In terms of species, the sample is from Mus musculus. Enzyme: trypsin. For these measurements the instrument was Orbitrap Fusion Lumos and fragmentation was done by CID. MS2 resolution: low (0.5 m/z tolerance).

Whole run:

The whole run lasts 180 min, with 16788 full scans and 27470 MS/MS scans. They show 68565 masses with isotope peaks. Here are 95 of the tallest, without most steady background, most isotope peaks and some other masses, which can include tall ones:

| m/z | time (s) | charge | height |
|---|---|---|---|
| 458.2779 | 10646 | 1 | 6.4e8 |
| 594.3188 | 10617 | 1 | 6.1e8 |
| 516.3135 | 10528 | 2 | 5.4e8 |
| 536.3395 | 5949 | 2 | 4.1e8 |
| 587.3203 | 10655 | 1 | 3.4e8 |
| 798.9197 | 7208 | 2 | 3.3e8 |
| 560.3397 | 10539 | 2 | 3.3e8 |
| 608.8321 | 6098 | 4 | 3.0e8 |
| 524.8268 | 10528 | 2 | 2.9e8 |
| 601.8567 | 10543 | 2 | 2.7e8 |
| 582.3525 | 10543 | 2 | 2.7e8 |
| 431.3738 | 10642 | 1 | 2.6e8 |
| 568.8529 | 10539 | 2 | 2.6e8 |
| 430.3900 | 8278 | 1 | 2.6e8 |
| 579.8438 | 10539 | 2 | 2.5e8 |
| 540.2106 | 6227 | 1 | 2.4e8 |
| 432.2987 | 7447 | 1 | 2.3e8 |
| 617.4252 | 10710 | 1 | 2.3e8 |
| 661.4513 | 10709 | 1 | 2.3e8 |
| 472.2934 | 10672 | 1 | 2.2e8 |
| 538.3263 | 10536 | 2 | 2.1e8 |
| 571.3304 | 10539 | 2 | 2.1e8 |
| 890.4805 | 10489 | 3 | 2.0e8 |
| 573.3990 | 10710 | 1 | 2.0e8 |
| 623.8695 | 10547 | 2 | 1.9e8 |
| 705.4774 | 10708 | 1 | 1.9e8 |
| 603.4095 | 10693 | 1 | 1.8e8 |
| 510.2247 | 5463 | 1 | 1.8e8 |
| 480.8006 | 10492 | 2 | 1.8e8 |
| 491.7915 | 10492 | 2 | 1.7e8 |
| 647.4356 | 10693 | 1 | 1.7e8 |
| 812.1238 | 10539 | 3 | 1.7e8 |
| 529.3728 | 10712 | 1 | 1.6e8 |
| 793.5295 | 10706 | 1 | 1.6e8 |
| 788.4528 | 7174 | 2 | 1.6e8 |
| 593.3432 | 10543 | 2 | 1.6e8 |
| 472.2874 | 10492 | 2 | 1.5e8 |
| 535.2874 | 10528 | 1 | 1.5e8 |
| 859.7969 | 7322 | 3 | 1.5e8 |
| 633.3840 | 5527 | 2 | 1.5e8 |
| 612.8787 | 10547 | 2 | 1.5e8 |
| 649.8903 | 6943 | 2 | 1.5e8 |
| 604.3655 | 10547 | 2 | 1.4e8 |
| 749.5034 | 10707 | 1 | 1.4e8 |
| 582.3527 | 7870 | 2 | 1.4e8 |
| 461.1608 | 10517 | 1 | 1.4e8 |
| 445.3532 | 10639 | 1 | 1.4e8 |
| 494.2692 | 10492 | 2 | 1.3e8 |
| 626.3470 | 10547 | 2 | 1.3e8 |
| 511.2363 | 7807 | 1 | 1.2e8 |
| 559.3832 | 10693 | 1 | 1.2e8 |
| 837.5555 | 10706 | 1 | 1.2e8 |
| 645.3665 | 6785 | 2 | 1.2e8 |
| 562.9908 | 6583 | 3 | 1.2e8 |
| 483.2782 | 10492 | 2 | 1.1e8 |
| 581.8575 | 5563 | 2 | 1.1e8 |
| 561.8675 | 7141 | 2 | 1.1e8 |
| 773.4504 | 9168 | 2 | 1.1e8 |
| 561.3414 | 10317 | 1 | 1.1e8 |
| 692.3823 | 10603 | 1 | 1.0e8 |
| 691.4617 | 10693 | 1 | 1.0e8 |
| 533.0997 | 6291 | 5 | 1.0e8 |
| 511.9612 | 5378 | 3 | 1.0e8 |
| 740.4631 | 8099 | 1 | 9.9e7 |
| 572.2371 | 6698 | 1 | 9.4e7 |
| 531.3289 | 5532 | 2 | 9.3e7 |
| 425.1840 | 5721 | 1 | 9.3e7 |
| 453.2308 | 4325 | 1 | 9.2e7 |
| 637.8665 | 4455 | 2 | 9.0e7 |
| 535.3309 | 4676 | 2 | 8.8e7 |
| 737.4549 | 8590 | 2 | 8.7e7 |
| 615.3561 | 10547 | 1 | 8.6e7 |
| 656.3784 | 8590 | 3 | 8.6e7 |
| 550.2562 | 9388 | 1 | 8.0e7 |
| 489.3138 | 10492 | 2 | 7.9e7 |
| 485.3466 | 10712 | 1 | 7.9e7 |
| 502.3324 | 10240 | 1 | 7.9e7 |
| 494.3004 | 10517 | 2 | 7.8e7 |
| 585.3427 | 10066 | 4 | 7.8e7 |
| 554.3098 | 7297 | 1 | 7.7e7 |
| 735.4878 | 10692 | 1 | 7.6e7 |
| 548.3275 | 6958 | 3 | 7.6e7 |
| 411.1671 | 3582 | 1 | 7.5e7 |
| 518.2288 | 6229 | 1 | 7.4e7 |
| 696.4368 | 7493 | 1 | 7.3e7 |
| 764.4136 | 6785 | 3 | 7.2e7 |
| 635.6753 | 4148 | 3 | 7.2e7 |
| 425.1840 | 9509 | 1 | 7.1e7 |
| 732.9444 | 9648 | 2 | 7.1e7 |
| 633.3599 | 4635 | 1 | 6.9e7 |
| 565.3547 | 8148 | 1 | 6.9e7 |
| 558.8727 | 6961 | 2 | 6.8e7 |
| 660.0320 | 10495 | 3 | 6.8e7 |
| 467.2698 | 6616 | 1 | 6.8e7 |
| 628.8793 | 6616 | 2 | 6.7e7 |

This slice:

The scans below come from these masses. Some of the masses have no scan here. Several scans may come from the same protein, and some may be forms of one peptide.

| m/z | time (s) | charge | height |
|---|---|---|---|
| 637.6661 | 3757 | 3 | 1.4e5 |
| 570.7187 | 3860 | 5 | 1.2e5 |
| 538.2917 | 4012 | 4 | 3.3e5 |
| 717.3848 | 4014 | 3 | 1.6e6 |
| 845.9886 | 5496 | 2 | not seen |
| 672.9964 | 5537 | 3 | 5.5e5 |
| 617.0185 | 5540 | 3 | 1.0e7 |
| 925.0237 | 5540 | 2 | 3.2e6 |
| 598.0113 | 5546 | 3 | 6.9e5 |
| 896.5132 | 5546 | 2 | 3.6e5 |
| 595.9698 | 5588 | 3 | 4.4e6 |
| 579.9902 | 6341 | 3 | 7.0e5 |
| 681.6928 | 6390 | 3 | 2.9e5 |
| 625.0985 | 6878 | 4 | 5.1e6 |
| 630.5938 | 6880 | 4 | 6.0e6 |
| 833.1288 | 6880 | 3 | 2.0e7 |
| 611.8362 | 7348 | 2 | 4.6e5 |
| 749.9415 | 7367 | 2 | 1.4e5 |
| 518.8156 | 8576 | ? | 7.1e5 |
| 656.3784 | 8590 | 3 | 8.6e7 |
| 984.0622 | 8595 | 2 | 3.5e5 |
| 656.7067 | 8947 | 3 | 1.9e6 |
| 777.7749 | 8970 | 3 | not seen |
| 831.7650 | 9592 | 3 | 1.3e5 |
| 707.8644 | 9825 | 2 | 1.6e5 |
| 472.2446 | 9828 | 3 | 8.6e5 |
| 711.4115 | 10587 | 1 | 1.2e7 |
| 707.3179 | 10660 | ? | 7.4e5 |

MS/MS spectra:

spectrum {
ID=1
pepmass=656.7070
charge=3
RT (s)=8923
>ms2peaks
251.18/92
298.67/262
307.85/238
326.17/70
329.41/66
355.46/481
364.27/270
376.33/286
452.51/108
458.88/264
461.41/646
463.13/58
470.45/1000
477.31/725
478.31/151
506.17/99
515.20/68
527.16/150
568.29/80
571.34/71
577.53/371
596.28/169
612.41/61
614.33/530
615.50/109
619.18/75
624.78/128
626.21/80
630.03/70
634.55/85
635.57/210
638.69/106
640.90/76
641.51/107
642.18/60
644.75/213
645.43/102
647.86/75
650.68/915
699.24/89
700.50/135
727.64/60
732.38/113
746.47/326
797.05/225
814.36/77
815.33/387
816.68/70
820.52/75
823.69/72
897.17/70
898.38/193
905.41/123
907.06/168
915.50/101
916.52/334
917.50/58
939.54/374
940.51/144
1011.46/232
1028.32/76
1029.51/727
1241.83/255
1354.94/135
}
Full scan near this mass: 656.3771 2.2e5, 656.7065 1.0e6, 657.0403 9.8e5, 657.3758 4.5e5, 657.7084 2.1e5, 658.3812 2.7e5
Ions assigned: 376.33 is y1 +K[TMT6plex], 477.31 is y2 +T, 614.33 is y3 +H, 727.64 is y4 +L, 364.27 is y4²⁺, 939.54 is y6 +PD, 470.45 is y6²⁺, 527.16 is y7²⁺ +L, 577.53 is y8²⁺ +T, 699.24 is y10²⁺ +ED, 820.52 is y12²⁺ +LQ[Deamidated], 329.41 is b1 +[TMT6plex]-V, 571.34 is b3 +LQ[Deamidated], 700.50 is b4 +E, 815.33 is b5 +D, 916.52 is b6 +T, 458.88 is b6²⁺, 1029.51 is b7 +L, 515.20 is b7²⁺, 746.47 is b11²⁺, 797.05 is b12²⁺ +T, 596.28 is y3-H2O, 461.41 is y6-H2O²⁺, 568.29 is y8-H2O²⁺, 612.41 is b9-H2O²⁺, 307.85 is y3²⁺ or y6-H2O³⁺, 650.68 is p-H2O³⁺, 478.31 is y2 iso1, 615.50 is y3 iso1, 917.50 is b6 iso1, 940.51 is y6 iso1
Peptide: [TMT6plex]-VLQ[Deamidated]EDTLPDLHTK[TMT6plex]
Match confidence: 95%
Source protein: Basigin (Bsg, P18572)

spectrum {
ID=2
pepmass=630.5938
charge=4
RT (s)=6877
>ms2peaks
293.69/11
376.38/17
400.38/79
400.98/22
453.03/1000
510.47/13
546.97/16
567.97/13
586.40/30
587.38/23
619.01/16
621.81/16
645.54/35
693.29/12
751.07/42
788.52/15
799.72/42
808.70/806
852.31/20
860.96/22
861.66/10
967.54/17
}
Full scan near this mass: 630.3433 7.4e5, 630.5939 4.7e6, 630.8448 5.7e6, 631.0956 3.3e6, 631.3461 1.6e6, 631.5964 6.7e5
Ions assigned: no assignments
Peptide: unidentified

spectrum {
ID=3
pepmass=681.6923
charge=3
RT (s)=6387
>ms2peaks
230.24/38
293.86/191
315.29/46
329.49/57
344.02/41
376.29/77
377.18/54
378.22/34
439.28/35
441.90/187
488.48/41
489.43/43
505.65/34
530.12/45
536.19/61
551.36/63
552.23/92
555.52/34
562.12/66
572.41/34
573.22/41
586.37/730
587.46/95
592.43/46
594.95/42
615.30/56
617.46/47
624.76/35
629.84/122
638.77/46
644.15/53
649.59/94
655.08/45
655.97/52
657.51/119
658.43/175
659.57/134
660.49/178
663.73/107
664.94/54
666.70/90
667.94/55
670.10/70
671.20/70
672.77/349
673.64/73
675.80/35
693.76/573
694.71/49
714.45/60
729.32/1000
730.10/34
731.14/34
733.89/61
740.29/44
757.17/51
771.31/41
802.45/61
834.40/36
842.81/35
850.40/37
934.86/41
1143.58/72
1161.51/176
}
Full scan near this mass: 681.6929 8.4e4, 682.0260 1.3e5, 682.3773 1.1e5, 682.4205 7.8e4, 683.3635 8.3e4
Ions assigned: 376.29 is y1 +K[TMT6plex], 489.43 is y2 +L, 586.37 is y3 +P, 293.86 is y3²⁺, 657.51 is y4 +A, 441.90 is y7²⁺ +PGA, 802.45 is b5, 1161.51 is b8 +EDD, 629.84 is b9²⁺ +P, 658.43 is b10²⁺ +G, 693.76 is b11²⁺ +A, 729.32 is b12²⁺ +A, 834.40 is b14²⁺ +PL, 649.59 is b10-H2O²⁺, 587.46 is y3 iso1
Peptide: [TMT6plex]-DQTLDEDDPGAAPLK[TMT6plex]
Match confidence: 99%
Source protein: Basigin (Bsg, P18572)

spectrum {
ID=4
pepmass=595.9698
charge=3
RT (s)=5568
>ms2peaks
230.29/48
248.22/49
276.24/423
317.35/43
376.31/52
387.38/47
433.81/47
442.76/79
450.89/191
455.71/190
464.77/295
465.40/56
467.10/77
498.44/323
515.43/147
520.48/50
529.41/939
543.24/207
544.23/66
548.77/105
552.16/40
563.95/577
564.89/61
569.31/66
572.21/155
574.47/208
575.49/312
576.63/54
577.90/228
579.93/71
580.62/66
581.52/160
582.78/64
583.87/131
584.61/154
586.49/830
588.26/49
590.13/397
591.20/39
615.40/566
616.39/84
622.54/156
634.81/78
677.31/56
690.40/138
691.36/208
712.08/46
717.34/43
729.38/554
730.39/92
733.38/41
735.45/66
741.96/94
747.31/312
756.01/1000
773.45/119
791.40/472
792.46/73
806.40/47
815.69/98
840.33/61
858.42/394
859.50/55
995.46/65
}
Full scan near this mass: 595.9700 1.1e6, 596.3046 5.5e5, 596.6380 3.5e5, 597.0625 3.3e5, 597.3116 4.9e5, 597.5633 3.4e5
Ions assigned: 276.24 is y2 +TR, 615.40 is y5 +PLE, 729.38 is y6 +N, 858.42 is y7 +E, 995.46 is y8 +H, 498.44 is y8²⁺, 548.77 is y9²⁺ +T, 622.54 is y10²⁺ +F, 735.45 is y12²⁺ +PE, 543.24 is b3 +[TMT6plex]-SPE, 690.40 is b4 +F, 791.40 is b5 +T, 464.77 is b6²⁺ +H, 529.41 is b7²⁺ +E, 586.49 is b8²⁺ +N, 634.81 is b9²⁺ +P, 691.36 is b10²⁺ +L, 756.01 is b11²⁺ +E, 806.40 is b12²⁺ +T, 773.45 is b5-H2O, 455.71 is b6-H2O²⁺, 590.13 is p-H2O³⁺, 544.23 is b3 iso1, 616.39 is y5 iso1, 730.39 is y6 iso1, 792.46 is b5 iso1, 859.50 is y7 iso1
Peptide: [TMT6plex]-SPEFTHENPLETR
Match confidence: 99%
Source protein: Sodium/potassium-transporting ATPase subunit alpha-2 (Atp1a2, Q6PIE5)

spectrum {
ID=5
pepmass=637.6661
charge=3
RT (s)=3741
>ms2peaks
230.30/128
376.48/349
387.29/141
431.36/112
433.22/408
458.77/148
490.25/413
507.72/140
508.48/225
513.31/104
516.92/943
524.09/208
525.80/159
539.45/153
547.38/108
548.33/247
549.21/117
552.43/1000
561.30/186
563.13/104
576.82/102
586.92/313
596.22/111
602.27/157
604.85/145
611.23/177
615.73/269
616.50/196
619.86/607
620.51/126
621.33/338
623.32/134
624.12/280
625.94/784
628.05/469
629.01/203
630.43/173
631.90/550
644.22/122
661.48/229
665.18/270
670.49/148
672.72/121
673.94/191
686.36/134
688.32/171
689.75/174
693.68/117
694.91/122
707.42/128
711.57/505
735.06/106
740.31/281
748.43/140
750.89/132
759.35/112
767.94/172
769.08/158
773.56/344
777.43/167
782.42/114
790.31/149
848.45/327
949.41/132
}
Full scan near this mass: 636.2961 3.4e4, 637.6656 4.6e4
Ions assigned: 376.48 is y1 +K[TMT6plex], 433.22 is y2 +G, 490.25 is y3 +G, 547.38 is y4 +G, 661.48 is y5 +N, 790.31 is y6 +E, 431.36 is y7²⁺ +A, 777.43 is b5, 848.45 is b6 +A, 949.41 is b7 +T, 525.80 is b8²⁺ +T, 561.30 is b9²⁺ +A, 625.94 is b10²⁺ +E, 711.57 is b12²⁺ +NG, 688.32 is b4-H2O, 516.92 is b8-H2O²⁺, 552.43 is b9-H2O²⁺, 759.35 is b5-H2O or b14-H2O²⁺, 631.90 is p-H2O³⁺
Peptide: [TMT6plex]-EYSPAATTAENGGGK[TMT6plex]
Match confidence: 99%
Source protein: Sodium/potassium-transporting ATPase subunit alpha-2 (Atp1a2, Q6PIE5)

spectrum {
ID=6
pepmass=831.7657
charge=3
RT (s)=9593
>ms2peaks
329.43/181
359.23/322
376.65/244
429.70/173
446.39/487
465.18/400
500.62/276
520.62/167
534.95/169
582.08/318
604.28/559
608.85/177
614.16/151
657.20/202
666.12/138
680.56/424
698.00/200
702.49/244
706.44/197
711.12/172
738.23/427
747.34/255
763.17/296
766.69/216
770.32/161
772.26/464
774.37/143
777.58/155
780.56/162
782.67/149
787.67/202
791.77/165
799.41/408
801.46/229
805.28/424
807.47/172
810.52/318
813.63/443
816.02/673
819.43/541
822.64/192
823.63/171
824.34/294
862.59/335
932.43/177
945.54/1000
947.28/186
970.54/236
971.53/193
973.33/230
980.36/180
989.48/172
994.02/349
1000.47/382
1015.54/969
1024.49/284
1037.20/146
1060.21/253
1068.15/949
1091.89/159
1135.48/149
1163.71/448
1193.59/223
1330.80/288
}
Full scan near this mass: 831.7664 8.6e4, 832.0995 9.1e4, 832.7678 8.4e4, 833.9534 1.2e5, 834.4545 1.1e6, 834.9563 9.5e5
Ions assigned: 359.23 is y3 +PSR, 446.39 is y4 +S, 604.28 is y6 +SA, 819.43 is y8 +QS, 932.43 is y9 +L, 1330.80 is y13, 666.12 is y13²⁺, 747.34 is y14²⁺ +Y, 329.43 is b1 +[TMT6plex]-V, 1000.47 is b8, 1163.71 is b9 +Y, 680.56 is b11²⁺ +PV, 945.54 is b16²⁺, 989.48 is b17²⁺ +S, 1024.49 is b18²⁺ +A, 1068.15 is b19²⁺ +S, 801.46 is y8-H2O, 1015.54 is b18-H2O²⁺ or y10-H2O
Peptide: [TMT6plex]-VPDGIM[Oxidation]AAYPVTTLQSSASPSR
Match confidence: 90%
Source protein: Hormone-sensitive lipase (Lipe, P54310)

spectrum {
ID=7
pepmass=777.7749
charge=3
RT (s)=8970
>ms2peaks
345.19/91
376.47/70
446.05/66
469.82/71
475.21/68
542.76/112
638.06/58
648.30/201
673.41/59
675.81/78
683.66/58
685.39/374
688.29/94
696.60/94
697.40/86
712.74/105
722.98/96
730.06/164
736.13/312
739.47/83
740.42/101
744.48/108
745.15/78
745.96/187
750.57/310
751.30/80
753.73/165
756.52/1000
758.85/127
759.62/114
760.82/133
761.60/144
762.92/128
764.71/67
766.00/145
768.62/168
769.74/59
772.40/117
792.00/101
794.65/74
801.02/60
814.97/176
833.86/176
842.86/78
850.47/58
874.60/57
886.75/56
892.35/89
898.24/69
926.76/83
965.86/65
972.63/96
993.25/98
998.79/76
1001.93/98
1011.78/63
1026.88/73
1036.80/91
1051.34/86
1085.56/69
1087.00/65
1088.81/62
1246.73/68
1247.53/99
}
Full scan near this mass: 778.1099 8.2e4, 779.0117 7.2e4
Ions assigned: 475.21 is y2 +VK[TMT6plex], 685.39 is y4 +PI, 772.40 is y5 +S, 1036.80 is y7 +YT, 1246.73 is y9 +PL, 766.00 is y11²⁺ +HM[Oxidation], 688.29 is b5, 469.82 is b7²⁺ +LH, 1085.56 is b8 +M[Oxidation], 648.30 is b10²⁺ +PL, 730.06 is b11²⁺ +Y, 814.97 is b13-H2O²⁺
Peptide: [TMT6plex]-SSQGVLHM[Oxidation]PLYTSPIVK[TMT6plex]
Match confidence: 99%
Source protein: Hormone-sensitive lipase (Lipe, P54310)

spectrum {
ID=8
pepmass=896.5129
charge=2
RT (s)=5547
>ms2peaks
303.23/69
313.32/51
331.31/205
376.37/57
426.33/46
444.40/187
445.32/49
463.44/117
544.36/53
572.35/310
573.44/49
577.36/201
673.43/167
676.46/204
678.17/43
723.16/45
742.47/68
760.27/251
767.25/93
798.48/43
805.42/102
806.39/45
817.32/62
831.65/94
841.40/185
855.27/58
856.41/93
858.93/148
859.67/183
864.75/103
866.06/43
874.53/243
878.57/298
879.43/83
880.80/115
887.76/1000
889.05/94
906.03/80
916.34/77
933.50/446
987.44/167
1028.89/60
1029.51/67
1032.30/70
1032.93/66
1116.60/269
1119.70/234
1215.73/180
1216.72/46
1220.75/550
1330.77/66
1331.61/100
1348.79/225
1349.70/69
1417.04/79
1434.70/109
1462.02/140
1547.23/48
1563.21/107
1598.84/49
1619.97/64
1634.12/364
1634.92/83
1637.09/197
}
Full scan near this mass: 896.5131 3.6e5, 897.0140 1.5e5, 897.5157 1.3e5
Ions assigned: 376.37 is y1 +K[TMT6plex], 463.44 is y2 +S, 577.36 is y3 +N, 676.46 is y4 +V, 805.42 is y5 +E, 933.50 is y6 +Q, 1119.70 is y8 +SV, 1220.75 is y9 +T, 1348.79 is y10 +Q, 1462.02 is y11 +I, 331.31 is b1 +[TMT6plex]-T, 444.40 is b2 +I, 572.35 is b3 +Q, 673.43 is b4 +T, 760.27 is b5 +S, 859.67 is b6 +V, 987.44 is b7 +Q, 1116.60 is b8 +E, 1215.73 is b9 +V, 1417.04 is b11 +NS, 1330.77 is y10-H2O, 426.33 is b2-H2O, 742.47 is b5-H2O, 841.40 is b6-H2O, 303.23 is a1, 544.36 is a3, 831.65 is a6, 887.76 is p-H2O²⁺, 573.44 is b3 iso1, 806.39 is y5 iso1, 1216.72 is b9 iso1, 1349.70 is y10 iso1
Peptide: [TMT6plex]-TIQTSVQEVNSK[TMT6plex]
Match confidence: 99%
Source protein: Basigin (Bsg, P18572)

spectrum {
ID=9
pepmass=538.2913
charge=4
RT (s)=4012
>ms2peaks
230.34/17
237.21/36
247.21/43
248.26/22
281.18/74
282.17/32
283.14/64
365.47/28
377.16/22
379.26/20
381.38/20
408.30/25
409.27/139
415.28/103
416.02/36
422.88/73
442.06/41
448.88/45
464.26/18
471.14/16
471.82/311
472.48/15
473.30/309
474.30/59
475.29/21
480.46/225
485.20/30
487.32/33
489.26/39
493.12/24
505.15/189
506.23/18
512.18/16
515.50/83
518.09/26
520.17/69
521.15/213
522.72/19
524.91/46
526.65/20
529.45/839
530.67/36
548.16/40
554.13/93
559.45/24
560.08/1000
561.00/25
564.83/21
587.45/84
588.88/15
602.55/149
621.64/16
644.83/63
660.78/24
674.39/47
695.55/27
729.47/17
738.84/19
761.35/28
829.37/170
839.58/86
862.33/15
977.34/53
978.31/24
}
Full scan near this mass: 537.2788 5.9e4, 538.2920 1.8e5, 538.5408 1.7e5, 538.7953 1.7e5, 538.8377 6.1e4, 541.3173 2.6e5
Ions assigned: 473.30 is y2 +PK[TMT6plex], 695.55 is y8²⁺, 560.08 is y11³⁺ +EAS, 674.39 is b4, 761.35 is b5 +S, 862.33 is b6 +T, 977.34 is b7 +D, 489.26 is b7²⁺, 660.78 is b10²⁺ +VDE, 839.58 is b11²⁺ +K[TMT6plex], 480.46 is y4²⁺ or b7-H2O²⁺, 587.45 is y6²⁺ or b9-H2O²⁺, 978.31 is b7 iso1
Peptide: [TMT6plex]-EDEASTDVDEK[TMT6plex]PK[TMT6plex]
Match confidence: 99%
Source protein: Monocarboxylate transporter 1 (Slc16a1, P53986)

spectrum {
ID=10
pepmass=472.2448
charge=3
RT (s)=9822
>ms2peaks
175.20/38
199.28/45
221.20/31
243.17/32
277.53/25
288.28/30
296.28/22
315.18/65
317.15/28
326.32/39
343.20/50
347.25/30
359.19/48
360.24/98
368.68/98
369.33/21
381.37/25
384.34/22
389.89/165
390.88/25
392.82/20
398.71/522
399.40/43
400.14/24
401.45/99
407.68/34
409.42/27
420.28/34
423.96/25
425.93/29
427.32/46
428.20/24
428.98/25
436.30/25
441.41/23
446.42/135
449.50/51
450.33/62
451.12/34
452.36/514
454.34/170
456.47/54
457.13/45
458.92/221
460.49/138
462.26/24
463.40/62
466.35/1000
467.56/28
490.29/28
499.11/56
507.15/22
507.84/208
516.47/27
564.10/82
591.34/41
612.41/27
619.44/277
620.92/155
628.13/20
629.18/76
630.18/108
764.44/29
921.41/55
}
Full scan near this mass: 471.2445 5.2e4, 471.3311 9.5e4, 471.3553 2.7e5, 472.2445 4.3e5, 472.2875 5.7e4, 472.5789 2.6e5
Ions assigned: 629.18 is y5, 315.18 is y5²⁺, 458.92 is b3 +[Acetyl]-M[Oxidation]RL, 630.18 is b5 +GN, 564.10 is b9²⁺, 620.92 is b10²⁺ +I, 466.35 is p-H2O³⁺
Peptide: [Acetyl]-M[Oxidation]RLGNRPEDIR
Match confidence: 95%
Source protein: Protocadherin alpha-9 (Pcdha9, Q91Y11)

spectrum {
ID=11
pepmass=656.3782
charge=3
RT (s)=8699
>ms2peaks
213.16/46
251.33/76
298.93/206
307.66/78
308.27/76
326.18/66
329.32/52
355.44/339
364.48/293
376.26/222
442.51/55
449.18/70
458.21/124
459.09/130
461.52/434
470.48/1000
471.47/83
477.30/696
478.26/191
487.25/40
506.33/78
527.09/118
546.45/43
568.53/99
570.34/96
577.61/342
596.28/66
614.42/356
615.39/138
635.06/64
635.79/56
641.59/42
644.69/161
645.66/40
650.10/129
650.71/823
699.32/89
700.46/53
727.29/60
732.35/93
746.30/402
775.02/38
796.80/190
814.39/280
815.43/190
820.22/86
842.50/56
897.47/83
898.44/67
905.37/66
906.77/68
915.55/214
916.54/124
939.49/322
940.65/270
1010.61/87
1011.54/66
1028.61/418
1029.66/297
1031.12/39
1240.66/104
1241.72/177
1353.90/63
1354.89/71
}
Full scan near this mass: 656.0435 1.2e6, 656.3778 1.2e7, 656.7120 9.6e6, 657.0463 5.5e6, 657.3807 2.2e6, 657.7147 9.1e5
Compared with scan 1, the neutral mass is about 0.99 Da lighter. Recurring here: scan 1's y2, y3, y4²⁺, y6, y6²⁺, y7²⁺, y8²⁺ and y12²⁺.
Ions assigned: 376.26 is y1 +K[TMT6plex], 477.30 is y2 +T, 614.42 is y3 +H, 307.66 is y3²⁺, 364.48 is y4²⁺ +L, 842.50 is y5 +D, 939.49 is y6 +P, 470.48 is y6²⁺, 527.09 is y7²⁺ +L, 577.61 is y8²⁺ +T, 635.06 is y9²⁺ +D, 820.22 is y12²⁺ +LQE, 329.32 is b1 +[TMT6plex]-V, 570.34 is b3 +LQ, 814.39 is b5 +ED, 915.55 is b6 +T, 458.21 is b6²⁺, 1028.61 is b7 +L, 1240.66 is b9 +PD, 746.30 is b11²⁺ +LH, 796.80 is b12²⁺ +T, 596.28 is y3-H2O, 568.53 is y8-H2O²⁺, 897.47 is b6-H2O, 449.18 is b6-H2O²⁺, 1010.61 is b7-H2O, 699.32 is b4 or y10²⁺, 650.71 is p-H2O³⁺, 478.26 is y2 iso1, 615.39 is y3 iso1, 815.43 is b5 iso1, 916.54 is b6 iso1, 1029.66 is b7 iso1
Peptide: [TMT6plex]-VLQEDTLPDLHTK[TMT6plex]
Match confidence: 99%
Source protein: Basigin (Bsg, P18572)

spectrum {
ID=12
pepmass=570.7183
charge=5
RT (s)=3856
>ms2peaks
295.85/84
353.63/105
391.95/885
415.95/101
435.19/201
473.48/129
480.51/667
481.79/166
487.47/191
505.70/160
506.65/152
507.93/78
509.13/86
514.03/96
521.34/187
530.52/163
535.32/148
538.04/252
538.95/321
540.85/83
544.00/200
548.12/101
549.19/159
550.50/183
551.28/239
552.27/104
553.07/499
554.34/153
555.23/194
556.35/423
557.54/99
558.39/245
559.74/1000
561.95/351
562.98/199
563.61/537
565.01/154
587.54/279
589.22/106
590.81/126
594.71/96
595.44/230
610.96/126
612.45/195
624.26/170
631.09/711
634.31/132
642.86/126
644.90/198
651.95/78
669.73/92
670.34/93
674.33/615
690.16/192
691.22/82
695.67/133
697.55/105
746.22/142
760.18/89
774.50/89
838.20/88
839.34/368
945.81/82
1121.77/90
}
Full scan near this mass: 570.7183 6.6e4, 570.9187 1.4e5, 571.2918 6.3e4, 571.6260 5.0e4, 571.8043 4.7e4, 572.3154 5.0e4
Ions assigned: 473.48 is y2 +PK[TMT6plex], 415.95 is y3²⁺ +K[TMT6plex], 480.51 is y4²⁺ +E, 538.04 is y5²⁺ +D, 695.67 is y8²⁺ +TDV, 774.50 is y10²⁺ +AS, 651.95 is b7²⁺, 631.09 is b13³⁺, 674.33 is b14³⁺ +E, 555.23 is b3-NH3, 559.74 is b11³⁺ or y11³⁺, 587.54 is b6²⁺ or y6²⁺, 839.34 is y11²⁺ or b11²⁺
Peptide: [TMT6plex]-REGK[TMT6plex]EDEASTDVDEK[TMT6plex]PK[TMT6plex]
Match confidence: 98%
Source protein: Monocarboxylate transporter 1 (Slc16a1, P53986)

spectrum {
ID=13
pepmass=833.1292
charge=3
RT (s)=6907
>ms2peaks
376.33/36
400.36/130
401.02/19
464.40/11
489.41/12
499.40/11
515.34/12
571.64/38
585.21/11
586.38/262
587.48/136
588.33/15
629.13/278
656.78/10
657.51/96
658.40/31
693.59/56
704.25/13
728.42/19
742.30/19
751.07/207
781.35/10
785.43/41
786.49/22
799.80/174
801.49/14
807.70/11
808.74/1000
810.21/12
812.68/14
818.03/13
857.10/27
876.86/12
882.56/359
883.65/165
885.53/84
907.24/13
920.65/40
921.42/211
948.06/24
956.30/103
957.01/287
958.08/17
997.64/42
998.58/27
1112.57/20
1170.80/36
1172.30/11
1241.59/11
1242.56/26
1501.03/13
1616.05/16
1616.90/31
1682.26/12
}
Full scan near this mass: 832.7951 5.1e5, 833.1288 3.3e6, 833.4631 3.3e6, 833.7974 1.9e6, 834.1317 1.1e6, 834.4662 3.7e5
Compared with scan 3, this peptide measures about 454.31 Da heavier. Shared peaks include that scan's y1, y2, y3 and y4. Shifted by that mass, divided by the ion's charge: scan 3's b9²⁺ to 857.10 (b11²⁺ here), b10²⁺ to 885.53 (b12²⁺ here).
Ions assigned: 376.33 is y1 +K[TMT6plex], 489.41 is y2 +L, 586.38 is y3 +P, 657.51 is y4 +A, 785.43 is y6 +GA, 882.56 is y7 +P, 997.64 is y8 +D, 1112.57 is y9 +D, 956.30 is y16²⁺, 400.36 is b3²⁺ +[TMT6plex]-K[TMT6plex]PD, 571.64 is b6²⁺ +QTL, 629.13 is b7²⁺ +D, 693.59 is b8²⁺ +E, 751.07 is b9²⁺ +D, 808.74 is b10²⁺ +D, 857.10 is b11²⁺ +P, 885.53 is b12²⁺ +G, 921.42 is b13²⁺ +A, 658.40 is y4 iso1, 883.65 is y7 iso1, 998.58 is y8 iso1
Peptide: [TMT6plex]-K[TMT6plex]PDQTLDEDDPGAAPLK[TMT6plex]
Match confidence: 99%
Source protein: Basigin (Bsg, P18572)

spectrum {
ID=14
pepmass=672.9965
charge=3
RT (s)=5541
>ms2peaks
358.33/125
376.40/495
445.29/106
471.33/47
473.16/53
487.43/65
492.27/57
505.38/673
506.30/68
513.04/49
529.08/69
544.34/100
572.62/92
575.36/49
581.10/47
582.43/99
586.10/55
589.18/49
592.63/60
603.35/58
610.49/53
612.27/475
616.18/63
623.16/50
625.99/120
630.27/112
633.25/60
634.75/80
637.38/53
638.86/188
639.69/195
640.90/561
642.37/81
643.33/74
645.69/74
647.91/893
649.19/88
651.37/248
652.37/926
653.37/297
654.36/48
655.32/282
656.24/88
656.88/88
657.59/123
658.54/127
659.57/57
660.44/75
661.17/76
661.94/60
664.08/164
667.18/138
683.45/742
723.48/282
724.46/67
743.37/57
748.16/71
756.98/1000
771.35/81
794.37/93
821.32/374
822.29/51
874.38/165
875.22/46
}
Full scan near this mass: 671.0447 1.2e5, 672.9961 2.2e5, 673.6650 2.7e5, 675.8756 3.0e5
Ions assigned: no assignments
Peptide: no confident match

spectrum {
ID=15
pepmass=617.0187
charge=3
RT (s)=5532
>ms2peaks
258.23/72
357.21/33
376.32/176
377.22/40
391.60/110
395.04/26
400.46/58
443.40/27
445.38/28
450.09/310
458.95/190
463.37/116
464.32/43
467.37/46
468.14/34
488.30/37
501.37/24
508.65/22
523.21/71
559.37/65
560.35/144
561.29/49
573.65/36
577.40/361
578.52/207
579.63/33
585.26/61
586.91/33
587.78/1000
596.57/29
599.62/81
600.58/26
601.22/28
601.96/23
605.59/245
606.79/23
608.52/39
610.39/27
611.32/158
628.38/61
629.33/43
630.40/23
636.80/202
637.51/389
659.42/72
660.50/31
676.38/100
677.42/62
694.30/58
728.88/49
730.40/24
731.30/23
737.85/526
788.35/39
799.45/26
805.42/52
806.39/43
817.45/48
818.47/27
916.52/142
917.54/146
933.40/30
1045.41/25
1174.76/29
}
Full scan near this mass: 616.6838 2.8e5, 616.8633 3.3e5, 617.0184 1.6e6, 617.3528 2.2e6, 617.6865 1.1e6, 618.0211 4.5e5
Relative to scan 8, this peptide measures about 57.02 Da heavier. Shared peaks include that scan's y1, y2, y3, y4 and y5. Moved by the same mass: that scan's b2 to 501.37 (b3 here), b4 to 730.40 (b5 here), b5 to 817.45 (b6 here), b6 to 916.52 (b7 here).
Ions assigned: 376.32 is y1 +K[TMT6plex], 463.37 is y2 +S, 577.40 is y3 +N, 676.38 is y4 +V, 805.42 is y5 +E, 467.37 is y6²⁺ +Q, 501.37 is b3 +[TMT6plex]-GTI, 730.40 is b5 +QT, 817.45 is b6 +S, 916.52 is b7 +V, 458.95 is b7²⁺, 587.78 is b9²⁺ +QE, 636.80 is b10²⁺ +V, 737.85 is b12²⁺ +NS, 445.38 is y2-H2O, 559.37 is y3-H2O, 659.42 is y4-NH3, 799.45 is b6-H2O, 450.09 is b7-H2O²⁺, 560.35 is y8²⁺ or y3-NH3, 377.22 is y1 iso1, 464.32 is y2 iso1, 660.50 is y4-NH3 iso1, 818.47 is b6 iso1
Peptide: [TMT6plex]-GTIQTSVQEVNSK[TMT6plex]
Match confidence: 99%
Source protein: Basigin (Bsg, P18572)

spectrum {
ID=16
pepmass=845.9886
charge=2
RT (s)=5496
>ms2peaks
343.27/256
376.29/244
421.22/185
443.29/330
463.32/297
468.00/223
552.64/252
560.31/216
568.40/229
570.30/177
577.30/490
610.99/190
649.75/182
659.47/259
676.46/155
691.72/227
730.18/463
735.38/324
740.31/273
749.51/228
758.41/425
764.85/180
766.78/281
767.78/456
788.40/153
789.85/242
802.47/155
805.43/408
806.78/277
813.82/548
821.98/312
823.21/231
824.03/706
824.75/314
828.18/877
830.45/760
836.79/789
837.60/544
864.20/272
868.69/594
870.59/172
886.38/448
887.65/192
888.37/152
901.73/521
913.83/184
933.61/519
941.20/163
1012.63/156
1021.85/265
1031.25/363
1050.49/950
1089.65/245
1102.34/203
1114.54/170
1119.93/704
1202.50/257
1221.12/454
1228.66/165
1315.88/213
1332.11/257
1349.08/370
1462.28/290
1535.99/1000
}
Against scan 8, the neutral mass is about 101.05 Da lighter. The peaks in common include that scan's y1, y2, y3, y4, y5, y6 and y8. Moved by the same mass: that scan's b2 to 343.27 (b1 here), b5 to 659.47 (b4 here), b6 to 758.41 (b5 here), b7 to 886.38 (b6 here), b9 to 1114.54 (b8 here).
Ions assigned: 376.29 is y1 +K[TMT6plex], 463.32 is y2 +S, 577.30 is y3 +N, 676.46 is y4 +V, 805.43 is y5 +E, 933.61 is y6 +Q, 1119.93 is y8 +SV, 610.99 is y9²⁺ +T, 343.27 is b1 +[TMT6plex]-I, 659.47 is b4 +QTS, 758.41 is b5 +V, 886.38 is b6 +Q, 1114.54 is b8 +EV, 1228.66 is b9 +N, 1315.88 is b10 +S, 788.40 is y5-NH3, 443.29 is a2, 560.31 is y3-NH3 or y8²⁺, 836.79 is p-H2O²⁺
Peptide: [TMT6plex]-IQTSVQEVNSK[TMT6plex]
Match confidence: 99%
Source protein: Basigin (Bsg, P18572)

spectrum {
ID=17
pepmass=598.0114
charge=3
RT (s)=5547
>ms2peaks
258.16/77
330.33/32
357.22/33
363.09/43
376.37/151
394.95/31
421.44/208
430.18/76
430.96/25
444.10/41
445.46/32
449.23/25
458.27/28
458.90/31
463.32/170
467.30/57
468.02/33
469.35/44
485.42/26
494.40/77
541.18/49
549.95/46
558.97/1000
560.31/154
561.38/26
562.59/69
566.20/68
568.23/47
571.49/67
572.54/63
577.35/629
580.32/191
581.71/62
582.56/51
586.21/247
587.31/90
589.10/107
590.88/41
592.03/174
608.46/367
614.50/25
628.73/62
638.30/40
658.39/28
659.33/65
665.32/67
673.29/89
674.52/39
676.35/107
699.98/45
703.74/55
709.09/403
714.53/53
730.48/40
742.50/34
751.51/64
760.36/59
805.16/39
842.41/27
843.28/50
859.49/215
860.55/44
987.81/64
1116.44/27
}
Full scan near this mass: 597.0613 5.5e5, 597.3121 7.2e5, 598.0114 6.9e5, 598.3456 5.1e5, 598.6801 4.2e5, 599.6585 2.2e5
The same neutral mass as scan 8, in a different charge state and at about the same time. Shared peaks include that scan's b4, b5, b6, y1, y2, y3 and y4.
Ions assigned: 376.37 is y1 +K[TMT6plex], 463.32 is y2 +S, 577.35 is y3 +N, 676.35 is y4 +V, 467.30 is y6²⁺ +QE, 673.29 is b4, 760.36 is b5 +S, 859.49 is b6 +V, 494.40 is b7²⁺ +Q, 558.97 is b8²⁺ +E, 608.46 is b9²⁺ +V, 665.32 is b10²⁺ +N, 709.09 is b11²⁺ +S, 658.39 is y4-H2O, 742.50 is b5-H2O, 421.44 is b6-H2O²⁺, 560.31 is y8²⁺ or y3-NH3, 592.03 is p-H2O³⁺, 860.55 is b6 iso1
Peptide: [TMT6plex]-TIQTSVQEVNSK[TMT6plex]
Match confidence: 99%
Source protein: Basigin (Bsg, P18572)

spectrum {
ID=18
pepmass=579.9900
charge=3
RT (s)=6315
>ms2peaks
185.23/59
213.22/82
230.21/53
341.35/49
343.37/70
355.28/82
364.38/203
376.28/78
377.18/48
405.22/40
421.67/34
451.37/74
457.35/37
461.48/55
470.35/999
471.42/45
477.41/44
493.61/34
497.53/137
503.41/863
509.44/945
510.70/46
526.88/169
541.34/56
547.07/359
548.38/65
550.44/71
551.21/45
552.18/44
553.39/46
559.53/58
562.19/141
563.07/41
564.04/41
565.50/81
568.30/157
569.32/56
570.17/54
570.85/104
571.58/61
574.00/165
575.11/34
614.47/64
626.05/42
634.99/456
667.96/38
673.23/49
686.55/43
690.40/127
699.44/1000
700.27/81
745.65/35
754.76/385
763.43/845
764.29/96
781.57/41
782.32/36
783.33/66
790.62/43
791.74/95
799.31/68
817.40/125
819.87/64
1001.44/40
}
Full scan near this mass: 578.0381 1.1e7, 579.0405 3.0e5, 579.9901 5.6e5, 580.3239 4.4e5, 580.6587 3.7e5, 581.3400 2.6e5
Relative to scan 11, this peptide measures about 229.16 Da lighter. Shared peaks include scan 11's y1, y2, y3, y4²⁺, y7²⁺ and y9²⁺. Moved by the same mass: scan 11's b3 to 341.35, b6 to 686.55.
Ions assigned: 376.28 is y1 +K[TMT6plex], 477.41 is y2 +T, 614.47 is y3 +H, 364.38 is y4²⁺ +L, 526.88 is y7²⁺ +LPD, 634.99 is y9²⁺ +DT, 699.44 is y10²⁺ +E, 763.43 is y11²⁺ +Q, 509.44 is y11³⁺, 547.07 is y12³⁺ +L, 213.22 is b2 +VL, 341.35 is b3 +Q, 686.55 is b6 +EDT, 690.40 is y10-H2O²⁺, 497.53 is b9-H2O²⁺, 185.23 is a2, 470.35 is b4 or y6²⁺, 568.30 is b5-NH3 or y8-H2O²⁺, 574.00 is p-H2O³⁺
Peptide: VLQEDTLPDLHTK[TMT6plex]
Match confidence: 99%
Source protein: Basigin (Bsg, P18572)

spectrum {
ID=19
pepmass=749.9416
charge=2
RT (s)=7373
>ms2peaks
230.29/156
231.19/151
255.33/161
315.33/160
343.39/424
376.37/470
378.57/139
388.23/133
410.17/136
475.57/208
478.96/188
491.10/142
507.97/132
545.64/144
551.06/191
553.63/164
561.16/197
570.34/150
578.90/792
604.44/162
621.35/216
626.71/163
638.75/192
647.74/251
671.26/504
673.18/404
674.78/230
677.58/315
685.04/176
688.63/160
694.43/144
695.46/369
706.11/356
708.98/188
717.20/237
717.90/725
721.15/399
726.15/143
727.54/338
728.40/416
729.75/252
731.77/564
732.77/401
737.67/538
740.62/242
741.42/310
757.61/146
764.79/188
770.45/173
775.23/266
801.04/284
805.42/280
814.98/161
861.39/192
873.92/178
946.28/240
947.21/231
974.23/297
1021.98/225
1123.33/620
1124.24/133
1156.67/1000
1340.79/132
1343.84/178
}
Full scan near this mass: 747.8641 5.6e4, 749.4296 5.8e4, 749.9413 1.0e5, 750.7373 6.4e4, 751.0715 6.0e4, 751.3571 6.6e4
Ions assigned: 376.37 is y1 +K[TMT6plex], 491.10 is y2 +D, 775.23 is y4 +HF, 388.23 is y4²⁺, 1156.67 is y8, 578.90 is y8²⁺, 343.39 is b1 +[TMT6plex]-L, 861.39 is b6, 621.35 is y3-NH3, 315.33 is a1, 553.63 is b3 or b8-H2O²⁺
Peptide: [TMT6plex]-LPIGNHFDK[TMT6plex]
Match confidence: 98%
Source protein: NADH dehydrogenase [ubiquinone] 1 alpha subcomplex assembly factor 4 (Ndufaf4, Q9D1H6)

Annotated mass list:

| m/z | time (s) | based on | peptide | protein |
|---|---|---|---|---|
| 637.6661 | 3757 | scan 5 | [TMT6plex]-EYSPAATTAENGGGK[TMT6plex] | Atp1a2 |
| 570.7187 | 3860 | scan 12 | [TMT6plex]-REGK[TMT6plex]EDEASTDVDEK[TMT6plex]PK[TMT6plex] | Slc16a1 |
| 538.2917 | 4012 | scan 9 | [TMT6plex]-EDEASTDVDEK[TMT6plex]PK[TMT6plex] | Slc16a1 |
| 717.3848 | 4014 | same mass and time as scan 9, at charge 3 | [TMT6plex]-EDEASTDVDEK[TMT6plex]PK[TMT6plex] | Slc16a1 |
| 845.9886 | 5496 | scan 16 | [TMT6plex]-IQTSVQEVNSK[TMT6plex] | Bsg |
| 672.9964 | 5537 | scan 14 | unassigned | - |
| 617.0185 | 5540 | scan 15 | [TMT6plex]-GTIQTSVQEVNSK[TMT6plex] | Bsg |
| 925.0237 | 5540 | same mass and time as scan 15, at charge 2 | [TMT6plex]-GTIQTSVQEVNSK[TMT6plex] | Bsg |
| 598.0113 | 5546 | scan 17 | [TMT6plex]-TIQTSVQEVNSK[TMT6plex] | Bsg |
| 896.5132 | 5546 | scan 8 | [TMT6plex]-TIQTSVQEVNSK[TMT6plex] | Bsg |
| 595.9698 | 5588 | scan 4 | [TMT6plex]-SPEFTHENPLETR | Atp1a2 |
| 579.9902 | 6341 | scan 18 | VLQEDTLPDLHTK[TMT6plex] | Bsg |
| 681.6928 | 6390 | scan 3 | [TMT6plex]-DQTLDEDDPGAAPLK[TMT6plex] | Bsg |
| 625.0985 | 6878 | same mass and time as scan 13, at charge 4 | [TMT6plex]-K[TMT6plex]PDQTLDEDDPGAAPLK[TMT6plex] | Bsg |
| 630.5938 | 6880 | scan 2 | unassigned | - |
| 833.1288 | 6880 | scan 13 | [TMT6plex]-K[TMT6plex]PDQTLDEDDPGAAPLK[TMT6plex] | Bsg |
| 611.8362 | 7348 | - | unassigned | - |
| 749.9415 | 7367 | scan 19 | [TMT6plex]-LPIGNHFDK[TMT6plex] | Ndufaf4 |
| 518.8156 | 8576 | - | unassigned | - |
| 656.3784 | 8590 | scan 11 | [TMT6plex]-VLQEDTLPDLHTK[TMT6plex] | Bsg |
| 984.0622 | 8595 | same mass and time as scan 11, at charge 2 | [TMT6plex]-VLQEDTLPDLHTK[TMT6plex] | Bsg |
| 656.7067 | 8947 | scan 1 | [TMT6plex]-VLQ[Deamidated]EDTLPDLHTK[TMT6plex] | Bsg |
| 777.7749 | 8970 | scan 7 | [TMT6plex]-SSQGVLHM[Oxidation]PLYTSPIVK[TMT6plex] | Lipe |
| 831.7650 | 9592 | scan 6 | [TMT6plex]-VPDGIM[Oxidation]AAYPVTTLQSSASPSR | Lipe |
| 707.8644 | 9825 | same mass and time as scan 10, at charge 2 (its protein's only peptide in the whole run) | [Acetyl]-M[Oxidation]RLGNRPEDIR | Pcdha9 (rests on one peptide) |
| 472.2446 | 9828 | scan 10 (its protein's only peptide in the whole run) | [Acetyl]-M[Oxidation]RLGNRPEDIR | Pcdha9 (rests on one peptide) |
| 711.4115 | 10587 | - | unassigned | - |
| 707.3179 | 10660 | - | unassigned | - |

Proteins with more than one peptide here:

- Scans 1, 3, 8, 11, 13, 15, 16, 17 and 18: 6 peptides of Basigin (Bsg, P18572). These scans cover residues 140-152, 177-189 and 354-370 of its 389 residues.
- Scans 4 and 5: 2 peptides of Sodium/potassium-transporting ATPase subunit alpha-2 (Atp1a2, Q6PIE5). These scans cover residues 8-22 and 226-238 of its 1020 residues.
- Scans 6 and 7: 2 peptides of Hormone-sensitive lipase (Lipe, P54310). These scans cover residues 443-464 and 650-666 of its 759 residues.
- Scans 9 and 12: 2 peptides of Monocarboxylate transporter 1 (Slc16a1, P53986). These scans cover residues 453-469 of its 493 residues.